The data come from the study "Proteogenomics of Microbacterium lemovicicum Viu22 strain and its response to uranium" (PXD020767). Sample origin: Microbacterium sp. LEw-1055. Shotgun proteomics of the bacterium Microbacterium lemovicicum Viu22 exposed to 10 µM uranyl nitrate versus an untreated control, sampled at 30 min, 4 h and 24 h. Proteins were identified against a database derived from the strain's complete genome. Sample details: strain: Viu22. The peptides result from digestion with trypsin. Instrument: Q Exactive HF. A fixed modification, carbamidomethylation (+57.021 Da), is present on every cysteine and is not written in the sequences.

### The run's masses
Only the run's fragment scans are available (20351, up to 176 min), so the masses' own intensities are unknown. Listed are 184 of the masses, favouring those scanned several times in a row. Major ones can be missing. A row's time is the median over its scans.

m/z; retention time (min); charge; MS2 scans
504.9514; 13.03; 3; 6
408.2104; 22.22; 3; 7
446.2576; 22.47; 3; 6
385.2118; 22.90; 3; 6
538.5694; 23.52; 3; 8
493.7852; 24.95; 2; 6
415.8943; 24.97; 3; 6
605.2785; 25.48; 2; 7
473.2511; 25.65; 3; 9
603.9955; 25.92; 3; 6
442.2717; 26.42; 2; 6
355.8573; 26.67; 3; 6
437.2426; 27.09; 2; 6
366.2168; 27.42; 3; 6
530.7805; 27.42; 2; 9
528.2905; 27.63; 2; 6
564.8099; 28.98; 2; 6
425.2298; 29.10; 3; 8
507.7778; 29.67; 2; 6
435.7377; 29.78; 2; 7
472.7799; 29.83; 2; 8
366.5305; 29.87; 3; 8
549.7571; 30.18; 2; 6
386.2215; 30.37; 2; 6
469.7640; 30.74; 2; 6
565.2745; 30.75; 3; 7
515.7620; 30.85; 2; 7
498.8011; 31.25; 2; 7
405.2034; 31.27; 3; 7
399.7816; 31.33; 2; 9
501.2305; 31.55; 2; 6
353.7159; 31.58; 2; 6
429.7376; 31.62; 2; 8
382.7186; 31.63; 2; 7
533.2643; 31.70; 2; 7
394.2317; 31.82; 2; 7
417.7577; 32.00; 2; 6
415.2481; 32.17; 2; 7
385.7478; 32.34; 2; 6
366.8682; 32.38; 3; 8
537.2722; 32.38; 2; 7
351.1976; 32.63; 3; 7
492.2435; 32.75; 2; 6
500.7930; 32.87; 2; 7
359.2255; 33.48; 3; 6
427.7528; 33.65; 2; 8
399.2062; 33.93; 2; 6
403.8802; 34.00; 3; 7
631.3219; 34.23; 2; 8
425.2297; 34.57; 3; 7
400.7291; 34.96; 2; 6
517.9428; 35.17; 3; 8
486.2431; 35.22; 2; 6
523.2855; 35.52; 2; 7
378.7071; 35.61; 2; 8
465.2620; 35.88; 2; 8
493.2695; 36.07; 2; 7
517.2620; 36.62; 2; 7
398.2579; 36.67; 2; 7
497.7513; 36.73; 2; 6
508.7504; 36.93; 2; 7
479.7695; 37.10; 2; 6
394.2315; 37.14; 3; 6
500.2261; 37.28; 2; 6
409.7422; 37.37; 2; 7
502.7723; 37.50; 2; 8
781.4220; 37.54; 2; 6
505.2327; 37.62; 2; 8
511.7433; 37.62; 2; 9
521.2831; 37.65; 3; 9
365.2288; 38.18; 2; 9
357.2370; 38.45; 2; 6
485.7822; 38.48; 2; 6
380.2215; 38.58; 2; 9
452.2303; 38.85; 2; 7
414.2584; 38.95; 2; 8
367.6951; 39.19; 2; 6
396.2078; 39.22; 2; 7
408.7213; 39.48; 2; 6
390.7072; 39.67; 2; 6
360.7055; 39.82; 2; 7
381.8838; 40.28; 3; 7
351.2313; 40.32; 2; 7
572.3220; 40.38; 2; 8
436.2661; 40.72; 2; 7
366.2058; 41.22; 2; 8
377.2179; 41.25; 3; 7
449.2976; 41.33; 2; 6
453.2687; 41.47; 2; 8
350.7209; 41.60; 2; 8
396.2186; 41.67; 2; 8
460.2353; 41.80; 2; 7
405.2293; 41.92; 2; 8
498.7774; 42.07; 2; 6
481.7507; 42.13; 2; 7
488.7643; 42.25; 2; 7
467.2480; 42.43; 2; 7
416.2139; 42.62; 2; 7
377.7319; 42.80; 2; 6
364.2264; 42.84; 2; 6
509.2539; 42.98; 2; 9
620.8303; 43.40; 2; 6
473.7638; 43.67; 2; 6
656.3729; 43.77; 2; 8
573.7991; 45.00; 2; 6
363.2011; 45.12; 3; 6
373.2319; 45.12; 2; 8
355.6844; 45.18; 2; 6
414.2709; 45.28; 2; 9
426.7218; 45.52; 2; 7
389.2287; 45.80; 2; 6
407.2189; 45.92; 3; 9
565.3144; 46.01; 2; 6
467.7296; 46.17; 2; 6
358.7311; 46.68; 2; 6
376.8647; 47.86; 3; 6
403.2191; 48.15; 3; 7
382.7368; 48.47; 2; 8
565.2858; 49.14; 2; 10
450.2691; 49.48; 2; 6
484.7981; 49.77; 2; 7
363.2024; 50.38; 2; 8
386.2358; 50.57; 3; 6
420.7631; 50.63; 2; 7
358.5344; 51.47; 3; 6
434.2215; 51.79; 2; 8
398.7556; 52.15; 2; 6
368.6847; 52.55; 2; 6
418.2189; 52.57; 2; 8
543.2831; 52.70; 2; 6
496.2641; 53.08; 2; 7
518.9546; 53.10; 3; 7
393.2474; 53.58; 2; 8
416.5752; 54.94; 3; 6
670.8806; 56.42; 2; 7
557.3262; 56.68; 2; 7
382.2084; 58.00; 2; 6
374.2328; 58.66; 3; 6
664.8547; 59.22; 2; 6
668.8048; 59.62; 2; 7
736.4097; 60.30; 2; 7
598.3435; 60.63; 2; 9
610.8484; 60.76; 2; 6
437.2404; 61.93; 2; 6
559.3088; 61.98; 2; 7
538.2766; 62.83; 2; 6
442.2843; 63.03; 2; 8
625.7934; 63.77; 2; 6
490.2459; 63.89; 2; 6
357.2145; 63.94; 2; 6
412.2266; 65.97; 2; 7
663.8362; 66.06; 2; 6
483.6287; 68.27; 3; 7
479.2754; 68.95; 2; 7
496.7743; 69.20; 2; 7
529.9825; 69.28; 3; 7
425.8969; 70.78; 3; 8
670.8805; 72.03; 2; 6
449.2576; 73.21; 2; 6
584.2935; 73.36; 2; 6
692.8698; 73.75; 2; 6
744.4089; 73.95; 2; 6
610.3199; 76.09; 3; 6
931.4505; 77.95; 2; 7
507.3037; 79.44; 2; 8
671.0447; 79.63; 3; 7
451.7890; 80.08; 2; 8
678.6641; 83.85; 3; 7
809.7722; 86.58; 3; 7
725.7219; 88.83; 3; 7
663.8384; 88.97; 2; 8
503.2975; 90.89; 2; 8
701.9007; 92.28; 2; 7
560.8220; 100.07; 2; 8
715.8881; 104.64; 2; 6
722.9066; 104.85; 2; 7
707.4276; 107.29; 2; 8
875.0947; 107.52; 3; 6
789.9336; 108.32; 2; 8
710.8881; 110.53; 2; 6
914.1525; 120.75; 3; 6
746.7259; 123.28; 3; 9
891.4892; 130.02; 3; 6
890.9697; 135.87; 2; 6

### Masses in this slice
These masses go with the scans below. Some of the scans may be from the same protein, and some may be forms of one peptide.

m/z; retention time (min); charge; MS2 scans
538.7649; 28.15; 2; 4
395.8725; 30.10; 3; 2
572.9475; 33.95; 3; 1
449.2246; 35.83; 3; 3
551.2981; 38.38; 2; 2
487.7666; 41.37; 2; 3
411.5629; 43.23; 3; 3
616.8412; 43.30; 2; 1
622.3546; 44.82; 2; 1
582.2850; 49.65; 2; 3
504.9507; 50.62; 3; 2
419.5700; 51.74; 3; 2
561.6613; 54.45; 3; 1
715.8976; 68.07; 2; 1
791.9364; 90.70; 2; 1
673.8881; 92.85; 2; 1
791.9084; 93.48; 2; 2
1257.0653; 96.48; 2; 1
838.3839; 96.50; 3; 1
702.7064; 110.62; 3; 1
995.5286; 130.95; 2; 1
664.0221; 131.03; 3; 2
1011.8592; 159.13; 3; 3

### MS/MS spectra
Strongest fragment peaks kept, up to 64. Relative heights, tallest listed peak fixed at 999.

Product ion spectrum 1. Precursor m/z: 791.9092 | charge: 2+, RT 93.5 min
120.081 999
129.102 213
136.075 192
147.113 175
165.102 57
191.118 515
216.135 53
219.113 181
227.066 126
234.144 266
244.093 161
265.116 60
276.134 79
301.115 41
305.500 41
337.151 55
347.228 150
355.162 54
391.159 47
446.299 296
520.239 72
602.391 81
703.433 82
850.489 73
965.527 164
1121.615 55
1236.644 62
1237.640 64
Peak labels: [(120.081, "imm(F)"), (129.102, "y1-H2O"), (147.113, "y1"), (191.118, "a2"), (216.135, "y2-H2O"), (219.113, "b2"), (234.144, "y2"), (244.093, "int(QD)"), (276.134, "int(FQ)"), (301.115, "int(QDG)"), (347.228, "y3"), (391.159, "int(FQD)"), (446.299, "y4"), (602.391, "y6"), (703.433, "y7"), (965.527, "y9"), (1121.615, "y11"), (1236.644, "y12"), (1237.640, "y12 isotope")]
Proposed peptide: AFQDGVDFTGVVLSK (99%)
Protein: Signal recognition particle protein (ffh, A0A2T7WBM3, Microbacterium testaceum)

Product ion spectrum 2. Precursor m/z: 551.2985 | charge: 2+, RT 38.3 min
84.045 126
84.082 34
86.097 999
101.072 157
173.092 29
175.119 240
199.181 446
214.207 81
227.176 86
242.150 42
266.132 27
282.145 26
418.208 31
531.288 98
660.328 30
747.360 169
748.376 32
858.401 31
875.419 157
Peak labels: [(84.045, "imm(E-H2O)"), (86.097, "imm(L/I)"), (101.072, "imm(Q)"), (175.119, "y1"), (199.181, "a2"), (227.176, "b2"), (242.150, "int(IQ)"), (418.208, "y3"), (531.288, "y4"), (660.328, "y5"), (747.360, "y6"), (858.401, "y7-NH3"), (875.419, "y7")]
Proposed peptide: LIQSEIQDR (99%)

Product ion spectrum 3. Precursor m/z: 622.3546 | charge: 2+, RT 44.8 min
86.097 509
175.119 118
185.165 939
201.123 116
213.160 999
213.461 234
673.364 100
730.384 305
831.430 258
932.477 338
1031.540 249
Peak labels: [(86.097, "imm(L/I)"), (175.119, "y1"), (185.165, "a2"), (201.123, "int(VT)"), (213.160, "b2"), (673.364, "y7"), (730.384, "y8"), (831.430, "y9"), (932.477, "y10"), (1031.540, "y11")]
Proposed peptide: LVVTTGGTGVSPR (99%)

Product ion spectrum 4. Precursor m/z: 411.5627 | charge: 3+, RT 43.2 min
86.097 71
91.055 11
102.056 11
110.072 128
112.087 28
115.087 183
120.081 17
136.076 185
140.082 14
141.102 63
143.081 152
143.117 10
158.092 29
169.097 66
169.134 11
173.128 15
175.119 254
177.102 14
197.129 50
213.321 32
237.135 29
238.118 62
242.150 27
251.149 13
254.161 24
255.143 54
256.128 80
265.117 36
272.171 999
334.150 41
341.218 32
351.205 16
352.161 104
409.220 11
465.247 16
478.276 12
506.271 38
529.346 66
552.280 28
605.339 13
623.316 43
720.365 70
Peak labels: [(86.097, "imm(L/I)"), (110.072, "imm(H)"), (112.087, "imm(R-NH3)"), (115.087, "a2"), (141.102, "int(PA-CO)"), (143.081, "b2"), (158.092, "y1-NH3"), (169.097, "int(PA)"), (169.134, "int(VP-CO)"), (175.119, "y1"), (197.129, "int(VP)"), (237.135, "int(HV)"), (238.118, "int(PAS-H2O)"), (242.150, "b3"), (251.149, "int(IH)"), (254.161, "y2-H2O"), (255.143, "y2-NH3"), (256.128, "int(PAS)"), (272.171, "y2"), (352.161, "int(HVD)"), (409.220, "int(ASIH)"), (465.247, "int(IHVD)"), (506.271, "int(PASIH)"), (605.339, "int(PASIHV)")]
Proposed peptide: AAVPASIHVDPR (90%)

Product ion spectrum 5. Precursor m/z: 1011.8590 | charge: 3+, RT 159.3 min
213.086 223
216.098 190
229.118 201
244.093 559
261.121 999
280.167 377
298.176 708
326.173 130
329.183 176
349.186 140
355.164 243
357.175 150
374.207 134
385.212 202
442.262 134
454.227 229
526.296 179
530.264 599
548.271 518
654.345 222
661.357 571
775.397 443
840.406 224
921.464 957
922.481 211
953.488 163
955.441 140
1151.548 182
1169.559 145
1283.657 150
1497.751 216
Peak labels: none made
Proposed peptide: unidentified

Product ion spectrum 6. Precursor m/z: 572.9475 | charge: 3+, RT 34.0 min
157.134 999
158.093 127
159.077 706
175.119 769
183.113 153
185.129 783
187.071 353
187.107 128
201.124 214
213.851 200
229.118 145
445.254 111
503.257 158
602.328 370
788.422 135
Peak labels: [(158.093, "y1-NH3"), (159.077, "a2"), (175.119, "y1"), (187.071, "b2"), (445.254, "y4")]
Proposed peptide: DAADRDTLEREAAQR (60%)

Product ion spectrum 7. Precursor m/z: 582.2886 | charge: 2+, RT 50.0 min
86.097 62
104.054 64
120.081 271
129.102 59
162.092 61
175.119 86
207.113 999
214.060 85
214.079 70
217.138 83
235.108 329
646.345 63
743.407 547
Peak labels: [(120.081, "imm(F)"), (175.119, "y1"), (207.113, "a2"), (235.108, "b2"), (646.345, "y6"), (743.407, "y7")]
Proposed peptide: SFADPTEAAVR (90%)

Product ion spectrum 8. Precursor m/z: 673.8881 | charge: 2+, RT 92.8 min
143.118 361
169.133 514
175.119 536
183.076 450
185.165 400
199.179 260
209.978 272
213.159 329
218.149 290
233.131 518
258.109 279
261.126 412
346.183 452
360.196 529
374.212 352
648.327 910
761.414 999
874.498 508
Peak labels: [(175.119, "y1"), (185.165, "a2"), (213.159, "b2"), (233.131, "int(LM[Oxidation]-CO)"), (261.126, "int(LM[Oxidation])"), (360.196, "b3"), (374.212, "int(LM[Oxidation]L)"), (648.327, "y6"), (761.414, "y7"), (874.498, "y8")]
Proposed peptide: VLM[Oxidation]LLLGESSIR (99%)
Protein: Aspartate--tRNA ligase (aspS, A0A147F8X5, Microbacterium testaceum)

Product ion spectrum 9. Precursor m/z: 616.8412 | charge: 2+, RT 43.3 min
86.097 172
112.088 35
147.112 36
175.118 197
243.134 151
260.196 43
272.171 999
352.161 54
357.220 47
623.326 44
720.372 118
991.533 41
Peak labels: [(86.097, "imm(L/I)"), (112.088, "imm(R-NH3)"), (175.118, "y1"), (272.171, "y2"), (352.161, "int(HVD)"), (623.326, "y5"), (991.533, "y9")]
Proposed peptide: AAVPASIHVDPR (90%)

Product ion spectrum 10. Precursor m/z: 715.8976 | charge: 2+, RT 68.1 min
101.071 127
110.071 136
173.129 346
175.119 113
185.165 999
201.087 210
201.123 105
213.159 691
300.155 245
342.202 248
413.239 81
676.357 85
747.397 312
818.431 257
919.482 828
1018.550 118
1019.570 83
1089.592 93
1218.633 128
Peak labels: [(173.129, "int(VT-CO)"), (175.119, "y1"), (185.165, "a2"), (201.087, "int(EA)"), (201.123, "int(VT)"), (213.159, "b2"), (300.155, "int(VEA)"), (342.202, "b3"), (413.239, "b4"), (676.357, "y6"), (747.397, "y7"), (818.431, "y8"), (919.482, "y9"), (1018.550, "y10"), (1089.592, "y11"), (1218.633, "y12")]
Proposed peptide: LVEAVTAATGEITR (99%)

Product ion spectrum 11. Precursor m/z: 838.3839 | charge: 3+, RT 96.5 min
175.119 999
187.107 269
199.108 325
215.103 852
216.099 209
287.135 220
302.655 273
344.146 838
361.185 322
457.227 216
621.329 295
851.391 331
Peak labels: [(175.119, "y1"), (187.107, "a2"), (199.108, "int(PT)"), (215.103, "b2"), (216.099, "int(SQ)"), (302.655, "y5-NH3++"), (344.146, "b3"), (361.185, "y3"), (457.227, "b4"), (621.329, "y5"), (851.391, "y7")]
Proposed peptide: VDELSQPTLNEGESYDDFLADR (90%)

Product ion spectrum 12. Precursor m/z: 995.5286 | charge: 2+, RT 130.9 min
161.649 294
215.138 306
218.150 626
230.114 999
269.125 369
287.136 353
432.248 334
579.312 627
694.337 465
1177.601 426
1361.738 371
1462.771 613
Peak labels: [(215.138, "int(IT)"), (218.150, "y2"), (230.114, "b2"), (269.125, "b3-H2O"), (287.136, "b3"), (432.248, "y4"), (579.312, "y5"), (694.337, "y6"), (1177.601, "y11"), (1361.738, "y13"), (1462.771, "y14")]
Proposed peptide: TQGGAITLAALEVADFVDAK (90%)

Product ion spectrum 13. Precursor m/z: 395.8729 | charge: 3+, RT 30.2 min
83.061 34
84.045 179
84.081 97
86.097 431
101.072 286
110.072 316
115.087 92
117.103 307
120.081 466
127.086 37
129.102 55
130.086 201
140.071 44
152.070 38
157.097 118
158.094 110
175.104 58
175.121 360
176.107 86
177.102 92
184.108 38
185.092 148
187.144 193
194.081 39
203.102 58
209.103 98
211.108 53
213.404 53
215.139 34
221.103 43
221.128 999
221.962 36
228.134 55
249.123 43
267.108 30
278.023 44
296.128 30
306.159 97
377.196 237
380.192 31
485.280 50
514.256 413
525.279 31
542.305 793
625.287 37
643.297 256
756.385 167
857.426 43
Peak labels: [(84.045, "imm(E-H2O)"), (86.097, "imm(L/I)"), (101.072, "imm(Q)"), (110.072, "imm(H)"), (158.094, "y1-NH3"), (175.121, "y1"), (211.108, "b2-NH3"), (228.134, "b2"), (306.159, "y2"), (377.196, "y3"), (380.192, "int(LEH)"), (514.256, "y4"), (625.287, "y5-H2O"), (643.297, "y5"), (756.385, "y6"), (857.426, "y7")]
Proposed peptide: VQTTLEHAMR (99%)
Protein: Aspartate--tRNA ligase (aspS, A0A147F8X5, Microbacterium testaceum)

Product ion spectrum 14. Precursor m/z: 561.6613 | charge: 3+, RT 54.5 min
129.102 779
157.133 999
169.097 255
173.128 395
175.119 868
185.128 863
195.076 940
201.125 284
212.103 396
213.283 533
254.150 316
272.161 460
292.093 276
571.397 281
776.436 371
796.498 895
Peak labels: [(157.133, "a2"), (169.097, "int(PA)"), (173.128, "int(SL-CO)"), (175.119, "y1"), (185.128, "b2"), (201.125, "int(SL)"), (254.150, "b3-H2O"), (272.161, "b3"), (776.436, "y8")]
Proposed peptide: IASLATPPRPPAPPAAR (60%)

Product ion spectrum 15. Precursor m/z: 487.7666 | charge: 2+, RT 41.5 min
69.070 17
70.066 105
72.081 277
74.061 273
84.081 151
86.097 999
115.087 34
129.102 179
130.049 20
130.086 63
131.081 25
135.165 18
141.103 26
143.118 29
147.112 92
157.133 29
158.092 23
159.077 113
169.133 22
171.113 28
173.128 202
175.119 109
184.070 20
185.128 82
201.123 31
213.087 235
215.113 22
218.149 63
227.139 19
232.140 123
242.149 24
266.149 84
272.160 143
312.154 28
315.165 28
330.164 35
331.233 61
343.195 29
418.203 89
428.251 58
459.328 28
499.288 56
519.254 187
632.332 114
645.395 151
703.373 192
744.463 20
Peak labels: [(74.061, "a1"), (86.097, "imm(L/I)"), (131.081, "a2"), (143.118, "int(GI-CO)"), (157.133, "int(IA-CO)"), (158.092, "y1-NH3"), (159.077, "b2"), (171.113, "int(GI)"), (175.119, "y1"), (185.128, "int(IA)"), (215.113, "y2-NH3"), (232.140, "y2"), (242.149, "int(GIA)"), (272.160, "b3"), (343.195, "b4"), (418.203, "y4"), (519.254, "y5"), (632.332, "y6"), (703.373, "y7")]
Proposed peptide: TGIALTGEGR (99%)
Protein: Leucine--tRNA ligase (leuS, A0A4Y4B777, Microbacterium maritypicum)

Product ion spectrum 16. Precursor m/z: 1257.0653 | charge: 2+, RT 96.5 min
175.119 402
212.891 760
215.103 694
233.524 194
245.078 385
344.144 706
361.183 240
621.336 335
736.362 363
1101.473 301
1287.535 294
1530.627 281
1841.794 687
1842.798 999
The same neutral mass as scan 11, in a different charge state and at about the same time. The peaks in common include that scan's b2, b3, y1, y3 and y5.
Peak labels: [(175.119, "y1"), (215.103, "b2"), (245.078, "int(DE)"), (344.144, "b3"), (361.183, "y3"), (621.336, "y5"), (736.362, "y6"), (1101.473, "y9"), (1287.535, "y11"), (1530.627, "y13"), (1841.794, "y16"), (1842.798, "y16 isotope")]
Proposed peptide: VDELSQPTLNEGESYDDFLADR (90%)

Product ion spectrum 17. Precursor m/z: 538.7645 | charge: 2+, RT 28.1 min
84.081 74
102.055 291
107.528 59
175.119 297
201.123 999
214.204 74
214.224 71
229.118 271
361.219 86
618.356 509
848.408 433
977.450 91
Peak labels: [(102.055, "imm(E)"), (175.119, "y1"), (201.123, "a2"), (229.118, "b2"), (361.219, "y3"), (618.356, "y6"), (848.408, "y8"), (977.450, "y9")]
Proposed peptide: VEDDGTVSVR (99%)

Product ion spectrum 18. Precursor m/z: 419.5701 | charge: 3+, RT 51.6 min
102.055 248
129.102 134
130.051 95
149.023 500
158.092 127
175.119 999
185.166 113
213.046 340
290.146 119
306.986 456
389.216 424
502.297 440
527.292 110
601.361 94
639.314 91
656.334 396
Peak labels: [(102.055, "imm(E)"), (158.092, "y1-NH3"), (175.119, "y1"), (290.146, "y2"), (389.216, "y3"), (502.297, "y4"), (527.292, "b4"), (601.361, "y5"), (639.314, "b5-NH3"), (656.334, "b5")]
Proposed peptide: QRELEVLVDR (99%)

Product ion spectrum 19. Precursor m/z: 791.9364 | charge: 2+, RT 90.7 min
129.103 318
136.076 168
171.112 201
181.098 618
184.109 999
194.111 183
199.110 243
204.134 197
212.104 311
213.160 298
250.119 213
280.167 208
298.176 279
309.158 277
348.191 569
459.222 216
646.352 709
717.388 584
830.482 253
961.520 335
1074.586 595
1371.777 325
Peak labels: [(129.103, "y1-H2O"), (171.112, "int(GL)"), (181.098, "int(PT-H2O)"), (184.109, "a2"), (199.110, "int(PT)"), (204.134, "y2"), (212.104, "b2"), (213.160, "int(VI)"), (280.167, "int(PTV-H2O)"), (298.176, "int(PTV)"), (309.158, "b3"), (348.191, "y4"), (459.222, "y5-NH3"), (646.352, "y7"), (717.388, "y8"), (830.482, "y9"), (961.520, "y10"), (1074.586, "y11"), (1371.777, "y14")]
Proposed peptide: NPPTVIMLAGLQGSGK (99%)
Protein: Signal recognition particle protein (ffh, A0A2T7WBM3, Microbacterium testaceum)

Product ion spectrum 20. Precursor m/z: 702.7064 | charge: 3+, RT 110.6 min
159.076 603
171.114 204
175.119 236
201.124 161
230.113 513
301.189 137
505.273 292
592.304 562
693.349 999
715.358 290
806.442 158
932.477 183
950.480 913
Peak labels: [(159.076, "b2"), (171.114, "int(AV)"), (175.119, "y1"), (201.124, "int(VT)"), (230.113, "b3"), (505.273, "y5"), (592.304, "y6"), (693.349, "y7"), (715.358, "b8"), (806.442, "y8"), (932.477, "y10-H2O"), (950.480, "y10")]
Proposed peptide: TGAVTDAVLSQLGSLTSGSVSR (90%)

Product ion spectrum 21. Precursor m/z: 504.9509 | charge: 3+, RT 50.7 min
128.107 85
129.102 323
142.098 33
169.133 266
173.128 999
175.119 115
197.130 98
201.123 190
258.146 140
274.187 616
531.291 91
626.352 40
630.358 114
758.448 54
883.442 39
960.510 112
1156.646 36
Peak labels: [(169.133, "int(VP-CO)"), (173.128, "a2"), (175.119, "y1"), (197.130, "int(VP)"), (201.123, "b2"), (258.146, "b3"), (274.187, "y2"), (531.291, "y5"), (626.352, "int(PVSDKV)"), (630.358, "y6"), (758.448, "y7"), (960.510, "y9"), (1156.646, "y11")]
Proposed peptide: TVGVPVSDKVAADVR (99%)

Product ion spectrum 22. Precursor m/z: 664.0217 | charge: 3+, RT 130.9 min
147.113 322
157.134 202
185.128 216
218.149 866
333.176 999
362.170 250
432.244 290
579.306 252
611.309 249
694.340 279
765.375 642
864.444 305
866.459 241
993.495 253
The same neutral mass as scan 12, at another charge and at about the same time. Shared peaks include that scan's y2, y4 and y6.
Peak labels: [(147.113, "y1"), (157.134, "int(AI-CO)"), (185.128, "int(AI)"), (218.149, "y2"), (333.176, "y3"), (362.170, "int(DFV)"), (432.244, "y4"), (611.309, "b7-H2O"), (694.340, "y6"), (765.375, "y7"), (864.444, "y8"), (993.495, "y9")]
Proposed peptide: TQGGAITLAALEVADFVDAK (90%)

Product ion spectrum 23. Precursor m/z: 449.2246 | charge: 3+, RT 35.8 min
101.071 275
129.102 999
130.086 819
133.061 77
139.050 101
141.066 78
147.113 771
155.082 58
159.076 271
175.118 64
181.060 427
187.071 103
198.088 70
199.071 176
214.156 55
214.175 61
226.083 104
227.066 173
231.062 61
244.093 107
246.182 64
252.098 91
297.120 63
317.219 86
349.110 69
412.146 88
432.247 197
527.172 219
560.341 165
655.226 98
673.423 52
Peak labels: [(101.071, "a1"), (129.102, "y1-H2O"), (130.086, "y1-NH3"), (147.113, "y1"), (159.076, "int(DA-CO)"), (187.071, "int(DA)"), (226.083, "b2-H2O"), (227.066, "b2-NH3"), (231.062, "int(DD)"), (244.093, "b2"), (246.182, "y2"), (297.120, "b3-H2O"), (317.219, "y3"), (412.146, "b4-H2O"), (432.247, "y4"), (527.172, "b5-H2O"), (560.341, "y5"), (655.226, "b6-H2O"), (673.423, "y6")]
Proposed peptide: QDADDQLKDAVK (99%)

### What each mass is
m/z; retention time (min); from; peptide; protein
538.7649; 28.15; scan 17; VEDDGTVSVR; -
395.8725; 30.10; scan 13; VQTTLEHAMR; aspS
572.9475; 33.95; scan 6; DAADRDTLEREAAQR (uncertain); -
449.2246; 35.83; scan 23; QDADDQLKDAVK; -
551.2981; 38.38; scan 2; LIQSEIQDR; -
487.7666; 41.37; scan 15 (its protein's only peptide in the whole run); TGIALTGEGR; leuS (rests on one peptide)
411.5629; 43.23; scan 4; AAVPASIHVDPR; -
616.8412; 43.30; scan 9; AAVPASIHVDPR; -
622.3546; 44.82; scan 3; LVVTTGGTGVSPR; -
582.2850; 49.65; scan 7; SFADPTEAAVR; -
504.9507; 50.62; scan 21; TVGVPVSDKVAADVR; -
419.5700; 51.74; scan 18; QRELEVLVDR; -
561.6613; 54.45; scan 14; IASLATPPRPPAPPAAR (uncertain); -
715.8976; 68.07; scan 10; LVEAVTAATGEITR; -
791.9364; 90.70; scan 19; NPPTVIMLAGLQGSGK; ffh
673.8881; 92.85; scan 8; VLM[Oxidation]LLLGESSIR; aspS
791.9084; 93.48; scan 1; AFQDGVDFTGVVLSK; ffh
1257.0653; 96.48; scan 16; VDELSQPTLNEGESYDDFLADR; -
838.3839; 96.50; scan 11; VDELSQPTLNEGESYDDFLADR; -
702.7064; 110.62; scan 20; TGAVTDAVLSQLGSLTSGSVSR; -
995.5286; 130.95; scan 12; TQGGAITLAALEVADFVDAK; -
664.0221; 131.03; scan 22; TQGGAITLAALEVADFVDAK; -
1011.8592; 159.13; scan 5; not assigned; -

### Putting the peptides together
- Scans 1 and 19: 2 peptides of Signal recognition particle protein (ffh, A0A2T7WBM3, Microbacterium testaceum). These scans cover residues 100-115 and 239-253 of its 514 residues.
- Scans 8 and 13: 2 peptides of Aspartate--tRNA ligase (aspS, A0A147F8X5, Microbacterium testaceum). These scans cover residues 145-154 and 421-432 of its 446 residues.